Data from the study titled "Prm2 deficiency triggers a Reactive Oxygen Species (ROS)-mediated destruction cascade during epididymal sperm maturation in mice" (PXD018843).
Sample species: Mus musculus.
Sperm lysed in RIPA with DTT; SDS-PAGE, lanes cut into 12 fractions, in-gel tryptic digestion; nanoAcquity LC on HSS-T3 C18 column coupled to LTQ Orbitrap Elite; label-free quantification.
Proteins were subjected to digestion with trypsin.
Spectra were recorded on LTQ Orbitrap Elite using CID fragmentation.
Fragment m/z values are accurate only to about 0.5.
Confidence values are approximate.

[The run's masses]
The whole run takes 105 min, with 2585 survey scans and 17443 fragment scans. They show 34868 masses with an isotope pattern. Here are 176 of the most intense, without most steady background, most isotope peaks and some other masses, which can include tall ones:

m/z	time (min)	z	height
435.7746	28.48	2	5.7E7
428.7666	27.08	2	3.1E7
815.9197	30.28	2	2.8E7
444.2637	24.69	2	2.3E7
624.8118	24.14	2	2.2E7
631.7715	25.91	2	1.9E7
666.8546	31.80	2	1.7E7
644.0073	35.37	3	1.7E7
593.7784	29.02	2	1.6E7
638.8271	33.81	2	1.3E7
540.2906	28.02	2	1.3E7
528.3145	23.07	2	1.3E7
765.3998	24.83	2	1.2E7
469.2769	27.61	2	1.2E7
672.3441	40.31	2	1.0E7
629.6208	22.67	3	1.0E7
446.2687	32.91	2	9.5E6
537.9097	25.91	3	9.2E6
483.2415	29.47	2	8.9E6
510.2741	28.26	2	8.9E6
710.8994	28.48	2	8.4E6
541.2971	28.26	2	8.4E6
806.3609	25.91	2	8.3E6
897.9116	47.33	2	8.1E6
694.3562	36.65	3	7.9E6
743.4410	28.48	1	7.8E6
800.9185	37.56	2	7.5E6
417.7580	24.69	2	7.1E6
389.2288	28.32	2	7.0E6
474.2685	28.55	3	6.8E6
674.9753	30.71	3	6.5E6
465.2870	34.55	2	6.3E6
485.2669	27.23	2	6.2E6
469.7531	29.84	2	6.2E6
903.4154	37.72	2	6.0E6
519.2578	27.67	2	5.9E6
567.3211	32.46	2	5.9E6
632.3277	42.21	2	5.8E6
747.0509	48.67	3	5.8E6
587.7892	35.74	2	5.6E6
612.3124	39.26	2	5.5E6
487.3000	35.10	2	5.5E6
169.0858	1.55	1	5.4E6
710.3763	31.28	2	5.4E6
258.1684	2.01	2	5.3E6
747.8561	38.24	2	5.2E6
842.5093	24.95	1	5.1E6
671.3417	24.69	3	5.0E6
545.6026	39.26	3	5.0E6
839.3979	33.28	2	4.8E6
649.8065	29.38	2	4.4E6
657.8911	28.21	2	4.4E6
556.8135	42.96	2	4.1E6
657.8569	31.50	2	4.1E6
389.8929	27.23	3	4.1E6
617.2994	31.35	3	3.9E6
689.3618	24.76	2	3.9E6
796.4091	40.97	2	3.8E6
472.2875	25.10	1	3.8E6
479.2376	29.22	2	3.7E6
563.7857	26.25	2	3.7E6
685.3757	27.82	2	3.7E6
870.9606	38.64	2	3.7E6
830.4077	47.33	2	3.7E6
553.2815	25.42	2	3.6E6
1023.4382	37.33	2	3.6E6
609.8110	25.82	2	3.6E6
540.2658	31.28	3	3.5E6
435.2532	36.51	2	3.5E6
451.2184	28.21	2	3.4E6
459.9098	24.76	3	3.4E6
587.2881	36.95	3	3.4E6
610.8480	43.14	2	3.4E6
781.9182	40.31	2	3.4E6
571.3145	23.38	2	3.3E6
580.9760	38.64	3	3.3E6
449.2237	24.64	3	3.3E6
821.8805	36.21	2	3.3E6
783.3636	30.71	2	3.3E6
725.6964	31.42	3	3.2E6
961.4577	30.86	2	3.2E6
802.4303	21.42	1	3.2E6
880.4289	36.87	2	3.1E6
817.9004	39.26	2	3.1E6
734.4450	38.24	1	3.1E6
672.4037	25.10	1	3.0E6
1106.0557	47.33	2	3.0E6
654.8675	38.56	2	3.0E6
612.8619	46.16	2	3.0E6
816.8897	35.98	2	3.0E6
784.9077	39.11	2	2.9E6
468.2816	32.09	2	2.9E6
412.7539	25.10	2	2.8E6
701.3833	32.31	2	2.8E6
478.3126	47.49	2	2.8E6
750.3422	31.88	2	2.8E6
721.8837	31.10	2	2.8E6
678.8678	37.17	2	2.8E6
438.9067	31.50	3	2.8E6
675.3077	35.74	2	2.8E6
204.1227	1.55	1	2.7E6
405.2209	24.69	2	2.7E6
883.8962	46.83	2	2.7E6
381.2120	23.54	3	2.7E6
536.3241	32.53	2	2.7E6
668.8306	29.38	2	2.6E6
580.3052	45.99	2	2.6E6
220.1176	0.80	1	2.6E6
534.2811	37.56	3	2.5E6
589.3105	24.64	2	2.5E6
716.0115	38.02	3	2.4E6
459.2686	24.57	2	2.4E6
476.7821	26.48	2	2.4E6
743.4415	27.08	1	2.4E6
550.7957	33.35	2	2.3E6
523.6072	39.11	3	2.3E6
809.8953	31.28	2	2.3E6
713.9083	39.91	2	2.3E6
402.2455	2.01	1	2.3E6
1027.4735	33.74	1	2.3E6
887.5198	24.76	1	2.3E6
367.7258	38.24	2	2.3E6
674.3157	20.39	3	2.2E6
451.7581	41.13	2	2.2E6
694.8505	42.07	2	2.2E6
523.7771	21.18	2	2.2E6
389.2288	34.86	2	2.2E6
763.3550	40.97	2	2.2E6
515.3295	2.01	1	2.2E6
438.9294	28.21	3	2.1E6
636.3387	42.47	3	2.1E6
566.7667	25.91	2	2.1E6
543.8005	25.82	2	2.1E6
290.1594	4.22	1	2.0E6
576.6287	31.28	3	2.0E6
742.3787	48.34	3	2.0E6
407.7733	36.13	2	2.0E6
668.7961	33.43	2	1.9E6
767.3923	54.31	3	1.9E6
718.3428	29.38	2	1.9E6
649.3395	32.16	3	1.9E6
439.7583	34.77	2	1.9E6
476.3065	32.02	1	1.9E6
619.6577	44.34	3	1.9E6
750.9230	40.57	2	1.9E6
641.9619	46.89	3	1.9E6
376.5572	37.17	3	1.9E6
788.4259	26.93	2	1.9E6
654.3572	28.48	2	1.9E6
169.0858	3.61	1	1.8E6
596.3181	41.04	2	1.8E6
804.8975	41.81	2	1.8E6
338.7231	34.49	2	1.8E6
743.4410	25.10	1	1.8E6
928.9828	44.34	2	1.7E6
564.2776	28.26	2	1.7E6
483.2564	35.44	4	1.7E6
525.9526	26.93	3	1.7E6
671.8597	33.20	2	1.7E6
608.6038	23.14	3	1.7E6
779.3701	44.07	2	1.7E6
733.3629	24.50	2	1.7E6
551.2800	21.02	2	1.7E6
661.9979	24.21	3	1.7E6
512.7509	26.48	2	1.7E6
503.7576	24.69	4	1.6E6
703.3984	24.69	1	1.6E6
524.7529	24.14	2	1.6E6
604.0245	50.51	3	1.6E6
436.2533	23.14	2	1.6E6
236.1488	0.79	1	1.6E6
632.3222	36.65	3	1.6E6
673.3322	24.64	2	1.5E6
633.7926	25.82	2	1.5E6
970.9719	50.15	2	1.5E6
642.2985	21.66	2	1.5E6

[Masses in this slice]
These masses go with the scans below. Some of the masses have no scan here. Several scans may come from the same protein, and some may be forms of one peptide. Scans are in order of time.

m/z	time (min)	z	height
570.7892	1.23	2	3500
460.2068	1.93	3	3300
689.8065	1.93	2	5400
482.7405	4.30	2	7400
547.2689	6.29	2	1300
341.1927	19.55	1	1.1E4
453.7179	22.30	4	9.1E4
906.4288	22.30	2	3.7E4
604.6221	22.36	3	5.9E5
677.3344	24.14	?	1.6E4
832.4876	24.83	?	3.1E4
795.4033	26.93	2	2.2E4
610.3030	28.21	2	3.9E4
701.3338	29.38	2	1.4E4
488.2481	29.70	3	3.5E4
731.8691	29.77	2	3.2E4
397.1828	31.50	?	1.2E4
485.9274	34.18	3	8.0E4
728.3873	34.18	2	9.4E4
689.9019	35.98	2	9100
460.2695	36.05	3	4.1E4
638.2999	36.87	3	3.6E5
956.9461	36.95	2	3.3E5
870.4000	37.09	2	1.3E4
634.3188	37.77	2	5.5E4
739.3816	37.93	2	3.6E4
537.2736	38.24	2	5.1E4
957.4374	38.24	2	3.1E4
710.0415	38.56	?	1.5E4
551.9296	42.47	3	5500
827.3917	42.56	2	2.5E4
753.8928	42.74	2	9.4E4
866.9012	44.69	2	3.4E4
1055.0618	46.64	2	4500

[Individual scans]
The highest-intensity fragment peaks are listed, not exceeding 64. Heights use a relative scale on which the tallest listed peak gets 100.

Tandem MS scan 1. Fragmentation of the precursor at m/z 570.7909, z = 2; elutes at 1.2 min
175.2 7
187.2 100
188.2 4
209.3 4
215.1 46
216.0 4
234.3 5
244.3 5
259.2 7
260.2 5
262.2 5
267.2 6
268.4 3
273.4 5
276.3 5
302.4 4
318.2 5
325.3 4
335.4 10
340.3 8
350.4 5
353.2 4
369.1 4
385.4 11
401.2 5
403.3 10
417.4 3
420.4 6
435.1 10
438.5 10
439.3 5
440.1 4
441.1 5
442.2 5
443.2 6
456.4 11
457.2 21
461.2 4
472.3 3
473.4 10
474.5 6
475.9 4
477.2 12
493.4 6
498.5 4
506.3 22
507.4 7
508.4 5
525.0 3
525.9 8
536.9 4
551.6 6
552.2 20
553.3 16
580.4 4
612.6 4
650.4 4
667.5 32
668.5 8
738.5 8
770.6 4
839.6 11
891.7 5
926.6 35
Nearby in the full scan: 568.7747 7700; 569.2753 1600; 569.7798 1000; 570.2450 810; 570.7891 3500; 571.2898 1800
Rank 1: TISTASSASTSK - 0.99
Source protein: Golgi associated RAB2 interactor family member 4 (Garin4, B7XG49)
Assignments: a2 at 187.2, b2 at 215.1, y10 at 926.6, y7 at 667.5, b4-18 at 385.4, b5-18 at 456.4, y9 at 839.6, b4 at 403.3, y3 at 335.4, y7 M+1 at 668.5, y8 at 738.5, y5 at 493.4, y2 at 234.3, y6 at 580.4, y7-17 at 650.4

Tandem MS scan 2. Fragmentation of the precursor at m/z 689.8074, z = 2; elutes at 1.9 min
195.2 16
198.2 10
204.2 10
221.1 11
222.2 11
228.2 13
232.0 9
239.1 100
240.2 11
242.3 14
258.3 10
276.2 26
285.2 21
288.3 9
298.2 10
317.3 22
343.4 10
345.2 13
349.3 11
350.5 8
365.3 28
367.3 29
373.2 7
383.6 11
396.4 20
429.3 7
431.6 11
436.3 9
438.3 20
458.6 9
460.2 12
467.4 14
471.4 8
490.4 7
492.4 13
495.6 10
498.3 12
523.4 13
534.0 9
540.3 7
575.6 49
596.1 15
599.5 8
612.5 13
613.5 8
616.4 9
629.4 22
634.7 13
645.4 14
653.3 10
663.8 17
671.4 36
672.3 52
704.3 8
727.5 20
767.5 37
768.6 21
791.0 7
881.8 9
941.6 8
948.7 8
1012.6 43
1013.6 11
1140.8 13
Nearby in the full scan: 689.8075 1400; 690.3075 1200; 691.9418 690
Rank 1: THQATLDNM(ox)M(ox)GK - 0.99
Source protein: Uncharacterized protein C6orf163 homolog (Gm136, Q3V037)
Assignments: b2 at 239.1, y9 at 1012.6, b7 at 767.5, b3 at 367.3, b7 M+1 at 768.6, y6 at 727.5, b4 at 438.3, y5 at 612.5, y4 at 498.3, b3-18 at 349.3, b2-18 at 221.1, y9 M+1 at 1013.6, y2 at 204.2, y8 at 941.6, y8^2+ at 471.4

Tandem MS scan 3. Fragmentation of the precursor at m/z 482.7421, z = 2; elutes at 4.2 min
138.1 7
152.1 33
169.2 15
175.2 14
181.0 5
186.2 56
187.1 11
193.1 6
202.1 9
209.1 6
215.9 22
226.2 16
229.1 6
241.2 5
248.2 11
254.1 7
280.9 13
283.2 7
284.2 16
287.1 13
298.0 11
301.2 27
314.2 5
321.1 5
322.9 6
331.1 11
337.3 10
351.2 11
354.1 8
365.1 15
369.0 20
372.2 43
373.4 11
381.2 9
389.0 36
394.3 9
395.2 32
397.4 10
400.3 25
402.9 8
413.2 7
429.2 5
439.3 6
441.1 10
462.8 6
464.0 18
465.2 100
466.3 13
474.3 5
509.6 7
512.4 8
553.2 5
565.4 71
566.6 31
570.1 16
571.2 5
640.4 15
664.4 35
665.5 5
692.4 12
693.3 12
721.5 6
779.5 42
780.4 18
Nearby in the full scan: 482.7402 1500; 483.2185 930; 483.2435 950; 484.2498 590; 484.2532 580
Rank 1: GQDVGIM(ox)TK - 0.99
Source protein: Golgi associated RAB2 interactor family member 4 (Garin4, B7XG49)
Assignments: y5 at 565.4, b2 at 186.2, y7 at 779.5, y6 at 664.4, y3 at 395.2, b3 at 301.2, b4 at 400.3, y7 M+1 at 780.4, b3-17 at 284.2, b2-17 at 169.2, y2 at 248.2, b5-18 at 439.3, y6 M+1 at 665.5

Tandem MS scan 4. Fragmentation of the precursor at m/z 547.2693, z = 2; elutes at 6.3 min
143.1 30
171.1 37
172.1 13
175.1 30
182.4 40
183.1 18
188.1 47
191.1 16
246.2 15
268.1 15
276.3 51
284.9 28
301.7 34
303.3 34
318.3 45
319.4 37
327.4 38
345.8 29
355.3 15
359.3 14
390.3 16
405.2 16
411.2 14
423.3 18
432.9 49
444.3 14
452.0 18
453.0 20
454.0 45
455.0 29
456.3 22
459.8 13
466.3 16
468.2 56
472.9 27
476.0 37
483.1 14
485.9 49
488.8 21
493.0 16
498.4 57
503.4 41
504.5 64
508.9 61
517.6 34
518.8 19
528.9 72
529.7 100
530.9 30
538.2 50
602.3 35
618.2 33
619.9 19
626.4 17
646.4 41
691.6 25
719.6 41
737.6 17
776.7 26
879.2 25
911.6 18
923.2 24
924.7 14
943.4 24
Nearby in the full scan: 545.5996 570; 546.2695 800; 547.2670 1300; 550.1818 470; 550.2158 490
Rank 1: AVM(ox)GTNDLTR - 0.99
Source protein: Transmembrane protease serine 12 (Tmprss12, Q3V0Q7)
Assignments: y4 at 504.5, y2 at 276.3, precursor-18^2+ at 538.2, b3 at 318.3, y6 at 719.6, b2 at 171.1, y5 at 618.2, a2 at 143.1, y1 at 175.1, y7 at 776.7

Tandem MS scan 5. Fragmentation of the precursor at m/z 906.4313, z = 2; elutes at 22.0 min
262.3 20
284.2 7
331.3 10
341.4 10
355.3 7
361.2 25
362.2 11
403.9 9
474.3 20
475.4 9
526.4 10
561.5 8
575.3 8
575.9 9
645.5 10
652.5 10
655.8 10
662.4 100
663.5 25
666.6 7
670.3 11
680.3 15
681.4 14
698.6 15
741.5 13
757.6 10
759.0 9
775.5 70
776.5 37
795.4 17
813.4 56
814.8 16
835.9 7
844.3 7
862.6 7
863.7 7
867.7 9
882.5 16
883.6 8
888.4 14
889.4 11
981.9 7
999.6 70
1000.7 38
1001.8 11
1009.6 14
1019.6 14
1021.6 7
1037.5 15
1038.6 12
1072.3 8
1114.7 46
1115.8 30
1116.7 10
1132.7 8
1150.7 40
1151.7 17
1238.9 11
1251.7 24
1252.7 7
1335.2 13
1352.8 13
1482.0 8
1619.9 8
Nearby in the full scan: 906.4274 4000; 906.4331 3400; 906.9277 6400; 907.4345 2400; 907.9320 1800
Rank 1: SGGEETHDSHISTIVSR - 0.99
Source protein: Golgi associated RAB2 interactor family member 4 (Garin4, B7XG49)
Assignments: y6 at 662.4, y9 at 999.6, y7 at 775.5, b8 at 813.4, y10 at 1114.7, b11 at 1150.7, y9 M+1 at 1000.7, y7 M+1 at 776.5, y10 M+1 at 1115.8, y3 at 361.2, y6 M+1 at 663.5, y11 at 1251.7, y4 at 474.3, y2 at 262.3, b8-18 at 795.4, b11 M+1 at 1151.7, b10 at 1037.5, b7-18 at 680.3, y13^2+ at 741.5, y12 at 1352.8, b10 M+1 at 1038.6, a7 at 670.3, b4 at 331.3, y6-17 at 645.5, b11^2+ at 575.9, y4 M+1 at 475.4, y5 at 575.3, y11 M+1 at 1252.7

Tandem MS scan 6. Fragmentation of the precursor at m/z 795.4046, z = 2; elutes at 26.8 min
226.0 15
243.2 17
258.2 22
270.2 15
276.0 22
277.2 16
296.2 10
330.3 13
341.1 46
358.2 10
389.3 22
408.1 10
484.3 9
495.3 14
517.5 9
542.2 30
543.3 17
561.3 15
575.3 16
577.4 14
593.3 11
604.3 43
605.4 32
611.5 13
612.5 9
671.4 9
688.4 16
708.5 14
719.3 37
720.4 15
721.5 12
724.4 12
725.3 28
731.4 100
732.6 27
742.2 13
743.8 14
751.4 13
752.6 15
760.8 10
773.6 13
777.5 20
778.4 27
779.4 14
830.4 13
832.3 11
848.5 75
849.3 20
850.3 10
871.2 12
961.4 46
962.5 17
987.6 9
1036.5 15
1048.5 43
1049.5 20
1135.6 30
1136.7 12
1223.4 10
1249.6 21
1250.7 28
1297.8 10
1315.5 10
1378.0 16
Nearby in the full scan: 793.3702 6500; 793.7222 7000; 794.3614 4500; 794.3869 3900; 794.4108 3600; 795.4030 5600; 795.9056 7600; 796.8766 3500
Rank 1: IVQNSSLEDSQIEK - 0.99
Source protein: Cytochrome b-c1 complex subunit 1, mitochondrial (Uqcrc1, Q9CZ13)
Assignments: y7 at 848.5, y8 at 961.4, b3 at 341.1, y9 at 1048.5, y5 at 604.3, y6 at 719.3, y10 at 1135.6, b5 at 542.2, b7-17 at 725.3, y2-18 at 258.2, y3 at 389.3, y2 at 276.0, y11 at 1249.6, y7 M+1 at 849.3, y9 M+1 at 1049.5, y8 M+1 at 962.5, y6 M+1 at 720.4, b7 at 742.2, y7-18 at 830.4, y10 M+1 at 1136.7, b7-18 at 724.4, b8 at 871.2, y4 at 517.5

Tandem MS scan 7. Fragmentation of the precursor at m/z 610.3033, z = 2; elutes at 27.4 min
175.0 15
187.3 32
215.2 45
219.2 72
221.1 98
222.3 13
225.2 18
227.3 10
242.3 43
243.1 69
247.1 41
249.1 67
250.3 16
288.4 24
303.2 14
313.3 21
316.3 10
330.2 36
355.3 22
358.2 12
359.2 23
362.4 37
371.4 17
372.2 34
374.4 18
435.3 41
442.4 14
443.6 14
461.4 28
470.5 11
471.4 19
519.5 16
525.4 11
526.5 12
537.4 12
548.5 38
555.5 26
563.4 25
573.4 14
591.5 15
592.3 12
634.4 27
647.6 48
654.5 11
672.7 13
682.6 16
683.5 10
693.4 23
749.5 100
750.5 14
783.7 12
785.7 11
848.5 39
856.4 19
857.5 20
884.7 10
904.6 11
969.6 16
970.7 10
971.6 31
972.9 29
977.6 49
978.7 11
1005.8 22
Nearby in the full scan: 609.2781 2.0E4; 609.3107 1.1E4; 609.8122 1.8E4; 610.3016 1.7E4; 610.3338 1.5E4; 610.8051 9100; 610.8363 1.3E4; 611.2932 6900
Rank 1: IQ(deam)EVDAQM(ox)LR - 0.95
Source protein: Cytochrome b-c1 complex subunit 1, mitochondrial (Uqcrc1, Q9CZ13)
Assignments: y6 at 749.5, b2 at 243.1, y8 at 977.6, a2 at 215.2, y3 at 435.3, y7 at 848.5, b3 at 372.2, y5 at 634.4, y4 at 563.4, y2 at 288.4, b3-17 at 355.3, b4 at 471.4, b2-18 at 225.2, y6 M+1 at 750.5, y8 M+1 at 978.7

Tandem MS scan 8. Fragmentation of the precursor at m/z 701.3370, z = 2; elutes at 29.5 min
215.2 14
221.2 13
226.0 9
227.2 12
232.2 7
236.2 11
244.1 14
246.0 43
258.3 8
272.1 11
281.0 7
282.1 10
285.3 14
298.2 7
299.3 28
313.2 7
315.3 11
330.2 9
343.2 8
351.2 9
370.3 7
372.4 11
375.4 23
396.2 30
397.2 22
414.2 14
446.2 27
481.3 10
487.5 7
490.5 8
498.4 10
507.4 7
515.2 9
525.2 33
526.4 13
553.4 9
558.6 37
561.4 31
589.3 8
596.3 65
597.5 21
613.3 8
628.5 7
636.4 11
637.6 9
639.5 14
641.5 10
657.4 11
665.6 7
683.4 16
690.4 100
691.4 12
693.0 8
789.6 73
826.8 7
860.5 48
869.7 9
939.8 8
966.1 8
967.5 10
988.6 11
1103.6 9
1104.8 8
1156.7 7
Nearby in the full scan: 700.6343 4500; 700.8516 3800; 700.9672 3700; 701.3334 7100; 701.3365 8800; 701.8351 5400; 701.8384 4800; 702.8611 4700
Rank 1: QAVDQAVEDAEAR - 0.99
Source protein: Uncharacterized protein C6orf163 homolog (Gm136, Q3V037)
Assignments: y6 at 690.4, y7 at 789.6, b6-17 at 596.3, y8 at 860.5, y2 at 246.0, b5-17 at 525.2, y5 at 561.4, b4-18 at 396.2, b3 at 299.3, y4 at 446.2, y3 at 375.4, b6-17 M+1 at 597.5, b4 at 414.2, b5-17 M+1 at 526.4, y6 M+1 at 691.4, y9 at 988.6, b3-17 at 282.1, y10 at 1103.6, b6 at 613.3, y12-18^2+ at 628.5, b11 at 1156.7

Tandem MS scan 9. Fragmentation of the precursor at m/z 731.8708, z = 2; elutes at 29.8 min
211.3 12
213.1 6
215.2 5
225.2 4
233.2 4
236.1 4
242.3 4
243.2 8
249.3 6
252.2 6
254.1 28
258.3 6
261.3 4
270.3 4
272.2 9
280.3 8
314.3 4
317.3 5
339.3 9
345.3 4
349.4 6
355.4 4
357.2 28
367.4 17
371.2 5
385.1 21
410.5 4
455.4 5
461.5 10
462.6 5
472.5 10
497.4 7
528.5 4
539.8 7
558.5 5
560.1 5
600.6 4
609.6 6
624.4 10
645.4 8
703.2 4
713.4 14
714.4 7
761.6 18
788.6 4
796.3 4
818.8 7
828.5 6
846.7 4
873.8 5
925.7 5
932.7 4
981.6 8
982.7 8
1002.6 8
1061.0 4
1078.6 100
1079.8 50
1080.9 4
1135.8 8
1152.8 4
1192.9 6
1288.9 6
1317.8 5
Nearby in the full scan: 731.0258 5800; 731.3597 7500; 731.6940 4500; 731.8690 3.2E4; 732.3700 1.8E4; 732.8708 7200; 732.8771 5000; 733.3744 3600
Rank 1: SSPLPYGHYSVQK - 0.99
Source protein: Ciliary microtubule-associated protein 2 (Cimap2, A2AVQ5)
Assignments: y9 at 1078.6, y9 M+1 at 1079.8, b3-18 at 254.1, a4 or y3-17 at 357.2, b4 at 385.1, y6 at 761.6, b4-18 at 367.4, y4 at 461.5, y5 at 624.4, b3 at 272.2, b9 at 1002.6, y8 at 981.6, b6 at 645.4

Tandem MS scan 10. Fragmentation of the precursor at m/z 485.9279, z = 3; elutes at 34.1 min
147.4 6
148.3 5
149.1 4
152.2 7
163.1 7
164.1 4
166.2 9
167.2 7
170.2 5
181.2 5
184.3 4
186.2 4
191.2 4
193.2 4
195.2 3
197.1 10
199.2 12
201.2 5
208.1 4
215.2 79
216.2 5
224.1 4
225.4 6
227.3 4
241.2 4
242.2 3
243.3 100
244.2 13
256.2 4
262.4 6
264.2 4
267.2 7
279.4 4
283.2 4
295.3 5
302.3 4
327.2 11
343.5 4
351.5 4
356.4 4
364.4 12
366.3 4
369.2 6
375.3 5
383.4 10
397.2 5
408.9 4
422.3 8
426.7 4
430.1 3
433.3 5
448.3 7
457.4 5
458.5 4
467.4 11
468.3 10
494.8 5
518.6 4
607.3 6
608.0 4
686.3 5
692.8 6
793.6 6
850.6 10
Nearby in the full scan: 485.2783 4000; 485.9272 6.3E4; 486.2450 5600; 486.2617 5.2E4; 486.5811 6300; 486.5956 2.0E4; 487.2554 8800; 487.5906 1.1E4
Rank 1: LEIIHGTEDLSTK - 0.90
Source protein: Serine protease 52 (Prss52, Q9D9M0)
Assignments: b2 at 243.3, a2 at 215.2, y8 at 850.6, y4 at 448.3, y1 at 147.4, y7 at 793.6, b3 at 356.4

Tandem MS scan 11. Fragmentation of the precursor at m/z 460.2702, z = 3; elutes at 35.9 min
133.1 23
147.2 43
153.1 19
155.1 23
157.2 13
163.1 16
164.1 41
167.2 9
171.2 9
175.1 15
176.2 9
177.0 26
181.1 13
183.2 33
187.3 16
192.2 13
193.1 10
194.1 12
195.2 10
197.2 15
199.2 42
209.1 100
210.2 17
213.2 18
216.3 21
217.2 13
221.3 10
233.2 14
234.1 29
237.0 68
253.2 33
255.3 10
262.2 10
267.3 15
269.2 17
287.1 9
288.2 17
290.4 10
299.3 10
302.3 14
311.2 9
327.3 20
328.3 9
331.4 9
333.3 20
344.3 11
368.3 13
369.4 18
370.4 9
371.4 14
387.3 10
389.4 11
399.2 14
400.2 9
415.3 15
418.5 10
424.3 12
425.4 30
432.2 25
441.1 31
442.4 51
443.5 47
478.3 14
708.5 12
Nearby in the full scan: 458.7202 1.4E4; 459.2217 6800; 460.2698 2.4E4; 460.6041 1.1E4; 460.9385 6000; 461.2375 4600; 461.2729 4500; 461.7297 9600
Rank 1: HVNRPPFLLASK - 0.95
Source protein: Ciliary microtubule-associated protein 2 (Cimap2, A2AVQ5)
Assignments: a2 at 209.1, b2 at 237.0, y1 at 147.2, y2 at 234.1

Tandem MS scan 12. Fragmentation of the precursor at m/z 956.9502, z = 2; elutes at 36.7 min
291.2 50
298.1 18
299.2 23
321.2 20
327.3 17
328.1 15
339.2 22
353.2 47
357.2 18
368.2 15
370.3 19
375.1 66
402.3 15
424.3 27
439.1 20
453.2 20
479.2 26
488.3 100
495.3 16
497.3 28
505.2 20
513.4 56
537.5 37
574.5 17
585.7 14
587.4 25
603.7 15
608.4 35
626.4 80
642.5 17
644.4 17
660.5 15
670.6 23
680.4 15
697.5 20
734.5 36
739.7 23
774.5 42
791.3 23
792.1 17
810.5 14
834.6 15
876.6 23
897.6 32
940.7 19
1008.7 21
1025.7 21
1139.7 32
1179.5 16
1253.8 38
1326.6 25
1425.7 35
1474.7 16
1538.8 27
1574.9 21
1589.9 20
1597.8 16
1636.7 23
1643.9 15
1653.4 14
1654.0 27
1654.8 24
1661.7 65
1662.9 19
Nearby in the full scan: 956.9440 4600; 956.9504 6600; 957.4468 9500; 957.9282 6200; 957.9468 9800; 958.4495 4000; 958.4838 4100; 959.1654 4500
Rank 1: HNSGTYNNQYM(ox)VLDLK - 0.99
Source protein: Phospholipase B-like 1 (Plbd1, Q8VCI0)
Assignments: y4 at 488.3, y3 at 375.1, y14 at 1661.7, y8^2+ at 513.4, b7 at 774.5, y10 at 1253.8, y6 at 734.5, b12 at 1425.7, y7 at 897.6, y9 at 1139.7, b5 at 497.3, b13 at 1538.8, b5-18 at 479.2, y5 at 587.4, b11 at 1326.6, b14-17 at 1636.7, b3 at 339.2, y8 at 1025.7, y13 at 1574.9, b3-18 at 321.2, y14 M+1 at 1662.9, y3-18 at 357.2, b6-18 at 642.5, b10 at 1179.5, b6 at 660.5, a4 at 368.2, y14-18 at 1643.9

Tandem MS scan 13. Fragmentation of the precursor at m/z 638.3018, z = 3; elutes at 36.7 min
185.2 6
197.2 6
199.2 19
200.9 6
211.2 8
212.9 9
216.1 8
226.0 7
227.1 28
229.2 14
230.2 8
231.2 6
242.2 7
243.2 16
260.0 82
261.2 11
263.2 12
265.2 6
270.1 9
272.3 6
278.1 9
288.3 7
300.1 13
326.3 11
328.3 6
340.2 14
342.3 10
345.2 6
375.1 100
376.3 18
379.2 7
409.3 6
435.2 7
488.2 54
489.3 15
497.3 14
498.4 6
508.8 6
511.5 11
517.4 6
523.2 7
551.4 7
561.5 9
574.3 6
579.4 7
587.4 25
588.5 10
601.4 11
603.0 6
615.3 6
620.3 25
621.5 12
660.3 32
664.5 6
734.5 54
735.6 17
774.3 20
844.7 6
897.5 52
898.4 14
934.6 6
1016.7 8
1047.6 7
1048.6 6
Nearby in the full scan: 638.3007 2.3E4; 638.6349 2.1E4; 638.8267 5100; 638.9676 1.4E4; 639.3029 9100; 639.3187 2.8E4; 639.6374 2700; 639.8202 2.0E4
The same neutral mass as scan 12, in a different charge state and at about the same time. Recurring here: that scan's b5, b6, b7, y3, y4, y5, y6 and y7.
Rank 1: HNSGTYNNQYM(ox)VLDLK - 0.99
Source protein: Phospholipase B-like 1 (Plbd1, Q8VCI0)
Assignments: y3 at 375.1, y2 at 260.0, y6 at 734.5, y4 at 488.2, y7 at 897.5, b6 at 660.3, y5 at 587.4, b7 at 774.3, y3 M+1 at 376.3, y6 M+1 at 735.6, y2-17 at 243.2, y4 M+1 at 489.3, y7 M+1 at 898.4, b5 at 497.3, y5 M+1 at 588.5, y9-18^2+ at 561.5, b4-17 at 379.2, y2-18 at 242.2, b5 M+1 at 498.4, b9^2+ at 508.8

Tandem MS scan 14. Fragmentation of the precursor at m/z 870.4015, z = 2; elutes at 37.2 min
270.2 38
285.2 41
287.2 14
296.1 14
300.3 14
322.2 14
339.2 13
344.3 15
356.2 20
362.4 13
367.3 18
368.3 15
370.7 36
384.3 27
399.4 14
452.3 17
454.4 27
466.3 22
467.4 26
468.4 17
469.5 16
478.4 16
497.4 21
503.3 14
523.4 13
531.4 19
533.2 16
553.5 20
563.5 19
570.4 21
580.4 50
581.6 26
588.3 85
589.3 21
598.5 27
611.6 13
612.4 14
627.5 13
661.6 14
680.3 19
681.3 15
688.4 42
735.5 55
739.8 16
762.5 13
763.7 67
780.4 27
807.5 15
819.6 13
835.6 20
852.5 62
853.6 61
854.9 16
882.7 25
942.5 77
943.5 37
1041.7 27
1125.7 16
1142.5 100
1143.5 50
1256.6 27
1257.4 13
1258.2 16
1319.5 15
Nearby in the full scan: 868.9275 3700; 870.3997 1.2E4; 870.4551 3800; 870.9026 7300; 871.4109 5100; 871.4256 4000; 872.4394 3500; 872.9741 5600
Rank 1: LTPGDNPYM(ox)FPEQSK - 0.99
Source protein: Spermatogenesis-associated serine-rich protein 1 (Spats1, A2RRY8)
Assignments: y9 at 1142.5, y5 at 588.3, y13^2+ at 763.7, y6 at 735.5, b6-18 at 580.4, y9 M+1 at 1143.5, y10 at 1256.6, b6 at 598.5, y7 at 882.7, b5-18 at 466.3, y5 M+1 at 589.3, a6 or y5-18 at 570.4, y3-18 at 344.3, y8^2+ at 523.4, y3 at 362.4

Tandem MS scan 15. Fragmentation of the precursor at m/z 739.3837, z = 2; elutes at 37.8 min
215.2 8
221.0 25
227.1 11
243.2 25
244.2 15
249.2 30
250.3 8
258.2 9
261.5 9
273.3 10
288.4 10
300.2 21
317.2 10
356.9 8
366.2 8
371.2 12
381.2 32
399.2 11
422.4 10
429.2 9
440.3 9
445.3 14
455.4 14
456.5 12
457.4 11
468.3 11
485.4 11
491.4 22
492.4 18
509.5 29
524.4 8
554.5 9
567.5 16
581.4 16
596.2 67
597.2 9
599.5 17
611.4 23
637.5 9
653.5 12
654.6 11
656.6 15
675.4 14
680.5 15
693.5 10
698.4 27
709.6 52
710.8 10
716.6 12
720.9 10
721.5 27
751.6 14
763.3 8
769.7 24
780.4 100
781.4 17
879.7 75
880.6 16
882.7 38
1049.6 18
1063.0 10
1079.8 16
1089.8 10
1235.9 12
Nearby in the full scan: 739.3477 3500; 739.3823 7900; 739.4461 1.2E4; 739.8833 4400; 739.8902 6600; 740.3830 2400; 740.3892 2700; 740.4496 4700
Rank 1: IEGEGLVALSQSM(ox)K - 0.99
Source protein: Leucine-rich repeat-containing protein 34 (Lrrc34, Q9DAM1)
Assignments: y7 at 780.4, y8 at 879.7, y5 at 596.2, y6 at 709.6, b9 at 882.7, y3 at 381.2, y4 at 509.5, b7 at 698.4, b2 at 243.2, b3 at 300.2, y10 at 1049.6, y7 M+1 at 781.4, b6 at 599.5, y8 M+1 at 880.6, b6-18 at 581.4, y12 at 1235.9, b5-18 at 468.3, y8^2+ at 440.3, b4 at 429.2, y5 M+1 at 597.2, a2 at 215.2

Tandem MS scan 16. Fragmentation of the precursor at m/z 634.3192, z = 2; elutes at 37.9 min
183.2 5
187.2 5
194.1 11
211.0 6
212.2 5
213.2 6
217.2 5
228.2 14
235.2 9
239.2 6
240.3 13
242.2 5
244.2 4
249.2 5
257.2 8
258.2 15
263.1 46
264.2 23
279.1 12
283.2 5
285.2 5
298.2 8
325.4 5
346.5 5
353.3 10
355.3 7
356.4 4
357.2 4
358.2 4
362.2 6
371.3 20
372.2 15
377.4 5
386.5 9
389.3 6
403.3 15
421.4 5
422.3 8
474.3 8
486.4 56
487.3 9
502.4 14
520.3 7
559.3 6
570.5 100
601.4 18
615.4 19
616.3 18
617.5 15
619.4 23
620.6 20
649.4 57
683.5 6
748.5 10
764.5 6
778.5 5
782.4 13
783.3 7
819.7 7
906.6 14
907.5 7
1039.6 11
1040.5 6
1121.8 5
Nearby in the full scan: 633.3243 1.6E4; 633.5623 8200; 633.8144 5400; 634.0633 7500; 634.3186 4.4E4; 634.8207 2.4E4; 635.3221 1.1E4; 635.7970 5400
Rank 1: FDVSAVYPNQK - 0.99
Source protein: Ciliary microtubule-associated protein 2 (Cimap2, A2AVQ5)
Assignments: y5 at 649.4, y4 at 486.4, b2 at 263.1, b6 at 619.4, y3-18 at 371.3, b6-18 at 601.4, y2-17 at 258.2, y8 at 906.6, b5-18 at 502.4, b7 at 782.4, y6 at 748.5, y4 M+1 at 487.3, a2 at 235.2, y2-18 at 257.2, b7 M+1 at 783.3, b5 at 520.3, y8 M+1 at 907.5, y3 at 389.3, b7-18 at 764.5, b3 at 362.2, y5^2+ at 325.4, a4 at 421.4

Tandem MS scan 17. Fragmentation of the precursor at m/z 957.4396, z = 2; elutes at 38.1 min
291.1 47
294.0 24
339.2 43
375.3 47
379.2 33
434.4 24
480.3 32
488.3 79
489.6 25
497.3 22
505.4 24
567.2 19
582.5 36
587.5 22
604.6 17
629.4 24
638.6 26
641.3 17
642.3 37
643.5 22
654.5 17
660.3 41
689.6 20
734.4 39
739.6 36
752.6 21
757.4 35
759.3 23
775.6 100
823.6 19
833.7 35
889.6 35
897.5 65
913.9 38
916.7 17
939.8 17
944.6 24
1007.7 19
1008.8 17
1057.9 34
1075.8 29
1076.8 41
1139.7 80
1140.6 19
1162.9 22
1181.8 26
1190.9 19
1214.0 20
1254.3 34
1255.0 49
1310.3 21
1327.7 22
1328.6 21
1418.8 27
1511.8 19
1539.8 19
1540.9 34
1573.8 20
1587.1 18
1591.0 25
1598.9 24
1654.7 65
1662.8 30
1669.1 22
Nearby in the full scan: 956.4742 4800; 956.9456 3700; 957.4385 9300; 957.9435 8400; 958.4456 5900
Relative to scan 12, the neutral mass is about 0.98 Da heavier. The peaks in common include scan 12's b5, b6, y3, y4, y5, y6, y7 and y9.
Rank 1: HNSGTYN(deam)NQYM(ox)VLDLK - 0.80; alternatively HNSGTYNN(deam)QYM(ox)VLDLK - 0.15
Source protein: Phospholipase B-like 1 (Plbd1, Q8VCI0)
Assignments for the leading candidate: y9 at 1139.7, y4 at 488.3, b14 at 1654.7, y7 at 897.5, y3 at 375.3, b3 at 339.2, b6 at 660.3, y6 at 734.4, b6-18 at 642.3, b4-17 at 379.2, b5-17 at 480.3, y14 at 1662.8, b5 at 497.3, y5 at 587.5, y9 M+1 at 1140.6, b13 at 1539.8

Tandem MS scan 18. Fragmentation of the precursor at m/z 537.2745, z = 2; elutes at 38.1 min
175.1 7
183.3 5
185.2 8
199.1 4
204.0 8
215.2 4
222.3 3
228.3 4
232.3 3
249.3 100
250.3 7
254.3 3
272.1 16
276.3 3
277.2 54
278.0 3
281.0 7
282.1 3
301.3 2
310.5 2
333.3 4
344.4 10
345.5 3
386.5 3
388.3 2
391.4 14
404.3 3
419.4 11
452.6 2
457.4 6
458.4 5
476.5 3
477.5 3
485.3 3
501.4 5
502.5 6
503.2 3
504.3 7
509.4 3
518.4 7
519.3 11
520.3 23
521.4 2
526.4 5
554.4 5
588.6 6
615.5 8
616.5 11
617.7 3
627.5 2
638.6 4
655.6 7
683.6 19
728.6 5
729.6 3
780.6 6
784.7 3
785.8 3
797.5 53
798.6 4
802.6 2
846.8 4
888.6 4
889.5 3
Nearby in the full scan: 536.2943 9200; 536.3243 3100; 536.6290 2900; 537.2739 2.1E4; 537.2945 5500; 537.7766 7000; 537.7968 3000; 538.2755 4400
Rank 1: YINYTFPR - 0.99
Source protein: Uncharacterized protein C6orf163 homolog (Gm136, Q3V037)
Assignments: a2 at 249.3, b2 at 277.2, y6 at 797.5, y4 at 520.3, y5 at 683.6, y2 at 272.1, b3 at 391.4, y3 at 419.4, y1 at 175.1, b4 at 554.4, y6 M+1 at 798.6, y4 M+1 at 521.4

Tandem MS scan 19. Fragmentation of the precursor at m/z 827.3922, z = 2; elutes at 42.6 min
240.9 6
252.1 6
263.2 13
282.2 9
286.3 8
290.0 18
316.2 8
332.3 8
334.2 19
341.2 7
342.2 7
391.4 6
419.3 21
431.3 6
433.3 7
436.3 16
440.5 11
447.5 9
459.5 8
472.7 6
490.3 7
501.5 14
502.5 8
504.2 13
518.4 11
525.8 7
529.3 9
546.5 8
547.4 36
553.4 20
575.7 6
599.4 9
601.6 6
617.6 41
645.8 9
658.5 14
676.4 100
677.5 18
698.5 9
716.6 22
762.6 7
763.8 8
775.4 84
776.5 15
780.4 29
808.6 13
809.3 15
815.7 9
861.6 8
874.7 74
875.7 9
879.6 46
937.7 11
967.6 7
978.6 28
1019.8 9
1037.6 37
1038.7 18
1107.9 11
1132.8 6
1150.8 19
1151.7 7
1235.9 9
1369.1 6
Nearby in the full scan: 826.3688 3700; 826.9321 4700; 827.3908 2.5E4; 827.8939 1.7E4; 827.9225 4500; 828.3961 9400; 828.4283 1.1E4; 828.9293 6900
Rank 1: AVDM(ox)ALYVVEQEDR - 0.99
Source protein: Lysophosphatidic acid phosphatase type 6 (Acp6, Q8BP40)
Assignments: y5 at 676.4, y6 at 775.4, y7 at 874.7, b8 at 879.6, b6 at 617.6, y8 at 1037.6, y4 at 547.4, b7 at 780.4, b9 at 978.6, y3 at 419.3, y9 at 1150.8, y2 at 290.0, y8 M+1 at 1038.7, y5 M+1 at 677.5, y6 M+1 at 776.5, y5-18 at 658.5, b5 at 504.2, b10 at 1107.9, b6-18 at 599.4, y4-18 at 529.3, b11 at 1235.9, y7 M+1 at 875.7, b3 at 286.3, b8-18 at 861.6, y9 M+1 at 1151.7, b7-18 at 762.6, b4 at 433.3, y9-18 at 1132.8

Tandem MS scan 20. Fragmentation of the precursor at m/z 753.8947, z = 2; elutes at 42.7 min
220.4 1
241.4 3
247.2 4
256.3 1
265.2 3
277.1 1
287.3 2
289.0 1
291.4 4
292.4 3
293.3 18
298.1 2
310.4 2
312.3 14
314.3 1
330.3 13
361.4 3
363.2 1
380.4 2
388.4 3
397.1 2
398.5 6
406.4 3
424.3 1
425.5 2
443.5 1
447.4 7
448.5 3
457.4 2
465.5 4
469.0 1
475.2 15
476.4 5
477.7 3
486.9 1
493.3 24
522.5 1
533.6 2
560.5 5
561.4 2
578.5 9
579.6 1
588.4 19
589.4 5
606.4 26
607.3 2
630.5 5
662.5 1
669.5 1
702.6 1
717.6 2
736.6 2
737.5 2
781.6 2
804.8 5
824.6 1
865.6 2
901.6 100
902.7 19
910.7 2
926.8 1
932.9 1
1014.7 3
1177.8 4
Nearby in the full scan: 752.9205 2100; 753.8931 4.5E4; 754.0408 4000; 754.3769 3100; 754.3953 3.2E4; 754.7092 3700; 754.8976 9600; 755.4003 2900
Rank 1: SLEYIPSSPASLSR - 0.99
Source protein: Golgi associated RAB2 interactor family member 4 (Garin4, B7XG49)
Assignments: y9 at 901.6, b5 at 606.4, b4 at 493.3, y9 M+1 at 902.7, b5-18 at 588.4, b4-18 at 475.2, b3-18 at 312.3, b3 at 330.3, a5 at 578.5, y6 at 630.5, b4-18 M+1 at 476.4, y11 at 1177.8, y10 at 1014.7, b5 M+1 at 607.3

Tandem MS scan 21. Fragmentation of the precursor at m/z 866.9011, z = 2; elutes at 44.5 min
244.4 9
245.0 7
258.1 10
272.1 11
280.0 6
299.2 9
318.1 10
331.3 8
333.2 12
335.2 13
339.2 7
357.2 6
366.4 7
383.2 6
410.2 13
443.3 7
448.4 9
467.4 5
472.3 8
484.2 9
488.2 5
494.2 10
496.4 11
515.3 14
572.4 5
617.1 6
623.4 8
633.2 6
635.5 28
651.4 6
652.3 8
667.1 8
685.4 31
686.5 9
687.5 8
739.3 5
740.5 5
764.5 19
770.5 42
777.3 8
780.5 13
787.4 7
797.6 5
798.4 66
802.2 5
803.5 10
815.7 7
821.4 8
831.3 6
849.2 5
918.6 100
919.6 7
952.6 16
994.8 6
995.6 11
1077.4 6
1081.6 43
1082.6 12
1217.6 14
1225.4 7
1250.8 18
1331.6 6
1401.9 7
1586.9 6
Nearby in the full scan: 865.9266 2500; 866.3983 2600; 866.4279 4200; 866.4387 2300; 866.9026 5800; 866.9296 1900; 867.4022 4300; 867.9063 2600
Rank 1: GFIGNYYPGPGNYGEK - 0.99
Source protein: Ciliary microtubule-associated protein 2 (Cimap2, A2AVQ5)
Assignments: y9 at 918.6, b7-17 at 798.4, y10 at 1081.6, b6-17 at 635.5, y7 at 764.5, b9-17 at 952.6, y3 at 333.2, y10 M+1 at 1082.6, y4 at 496.4, y8-18 at 803.5, b3 at 318.1, y6 at 667.1, b5-17 at 472.3, b6 at 652.3, y8 at 821.4, b7 at 815.7, a7 at 787.4, y9 M+1 at 919.6, b15 at 1586.9, b4-18 at 357.2, b7-18 at 797.6

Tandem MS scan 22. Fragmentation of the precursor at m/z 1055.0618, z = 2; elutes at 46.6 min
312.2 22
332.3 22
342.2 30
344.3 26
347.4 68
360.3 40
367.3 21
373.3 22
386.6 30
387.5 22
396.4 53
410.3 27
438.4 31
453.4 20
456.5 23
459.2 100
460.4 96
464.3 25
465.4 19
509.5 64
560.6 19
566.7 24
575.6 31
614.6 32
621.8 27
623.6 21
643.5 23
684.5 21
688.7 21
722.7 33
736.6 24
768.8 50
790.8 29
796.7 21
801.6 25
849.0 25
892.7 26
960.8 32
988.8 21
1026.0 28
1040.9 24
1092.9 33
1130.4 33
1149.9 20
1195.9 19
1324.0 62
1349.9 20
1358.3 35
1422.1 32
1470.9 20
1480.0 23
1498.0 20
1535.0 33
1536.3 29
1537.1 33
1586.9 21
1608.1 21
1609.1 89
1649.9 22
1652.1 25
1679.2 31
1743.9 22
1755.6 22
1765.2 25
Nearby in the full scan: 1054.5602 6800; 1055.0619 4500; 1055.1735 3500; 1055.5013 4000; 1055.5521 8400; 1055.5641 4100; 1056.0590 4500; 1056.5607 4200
Rank 1: M(ox)VLAAAGGVEHQQLLDLAQ(deam)K - 0.75; alternatively another sequence or form - 0.25
Source protein: Cytochrome b-c1 complex subunit 1, mitochondrial (Uqcrc1, Q9CZ13), if the peptide is right
Assignments: y3 at 347.4, y11 at 1324.0, b3 at 360.3, b15 at 1535.0, y14 at 1537.1, b14 at 1422.1, y5 at 575.6, y16 at 1679.2, b3-18 at 342.2, y7 at 801.6, y9-17 at 1040.9, y13 at 1480.0, b16 at 1649.9, a3 at 332.3, y15 at 1608.1, y6 at 688.7

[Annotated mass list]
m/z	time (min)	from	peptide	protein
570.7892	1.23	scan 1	TISTASSASTSK	Garin4
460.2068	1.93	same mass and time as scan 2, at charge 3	THQATLDNM(ox)M(ox)GK	Gm136
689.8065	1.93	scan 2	THQATLDNM(ox)M(ox)GK	Gm136
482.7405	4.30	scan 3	GQDVGIM(ox)TK	Garin4
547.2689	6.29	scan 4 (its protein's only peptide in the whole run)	AVM(ox)GTNDLTR	Tmprss12 (rests on one peptide)
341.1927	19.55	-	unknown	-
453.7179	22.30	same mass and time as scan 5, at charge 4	SGGEETHDSHISTIVSR	Garin4
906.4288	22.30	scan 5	SGGEETHDSHISTIVSR	Garin4
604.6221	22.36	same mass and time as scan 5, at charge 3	SGGEETHDSHISTIVSR	Garin4
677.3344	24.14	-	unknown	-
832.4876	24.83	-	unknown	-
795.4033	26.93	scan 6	IVQNSSLEDSQIEK	Uqcrc1
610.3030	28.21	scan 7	IQ(deam)EVDAQM(ox)LR	Uqcrc1
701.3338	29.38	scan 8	QAVDQAVEDAEAR	Gm136
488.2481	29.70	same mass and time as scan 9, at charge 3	SSPLPYGHYSVQK	Cimap2
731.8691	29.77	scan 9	SSPLPYGHYSVQK	Cimap2
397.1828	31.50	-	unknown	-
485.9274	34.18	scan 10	LEIIHGTEDLSTK	Prss52
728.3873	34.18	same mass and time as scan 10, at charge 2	LEIIHGTEDLSTK	Prss52
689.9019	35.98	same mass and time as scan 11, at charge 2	HVNRPPFLLASK	Cimap2
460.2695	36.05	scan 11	HVNRPPFLLASK	Cimap2
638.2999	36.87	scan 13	HNSGTYNNQYM(ox)VLDLK	Plbd1
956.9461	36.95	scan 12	HNSGTYNNQYM(ox)VLDLK	Plbd1
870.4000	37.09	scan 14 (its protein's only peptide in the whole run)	LTPGDNPYM(ox)FPEQSK	Spats1 (rests on one peptide)
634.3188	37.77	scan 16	FDVSAVYPNQK	Cimap2
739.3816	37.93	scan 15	IEGEGLVALSQSM(ox)K	Lrrc34
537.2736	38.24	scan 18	YINYTFPR	Gm136
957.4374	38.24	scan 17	HNSGTYN(deam)NQYM(ox)VLDLK (site uncertain)	Plbd1
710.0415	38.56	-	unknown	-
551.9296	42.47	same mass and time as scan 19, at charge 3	AVDM(ox)ALYVVEQEDR	Acp6
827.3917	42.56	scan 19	AVDM(ox)ALYVVEQEDR	Acp6
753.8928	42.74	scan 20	SLEYIPSSPASLSR	Garin4
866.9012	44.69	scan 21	GFIGNYYPGPGNYGEK	Cimap2
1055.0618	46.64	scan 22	M(ox)VLAAAGGVEHQQLLDLAQ(deam)K (uncertain)	Uqcrc1, if the peptide is right

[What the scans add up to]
- Scans 1, 3, 5 and 20: 4 peptides of Golgi associated RAB2 interactor family member 4 (Garin4, B7XG49). These scans cover residues 252-268, 352-365, 503-514 and 539-547 of its 585 residues.
- Scans 2, 8 and 18: 3 peptides of Uncharacterized protein C6orf163 homolog (Gm136, Q3V037). These scans cover residues 88-100, 242-253 and 292-299 of its 328 residues.
- Scans 6 and 7: 2 peptides of Cytochrome b-c1 complex subunit 1, mitochondrial (Uqcrc1, Q9CZ13). These scans cover residues 150-163 and 433-442 of its 480 residues. Scan 22 may belong here too.
- Scans 9, 11, 16 and 21: 4 peptides of Ciliary microtubule-associated protein 2 (Cimap2, A2AVQ5). These scans cover residues 33-43, 154-169, 239-251 and 321-332 of its 414 residues.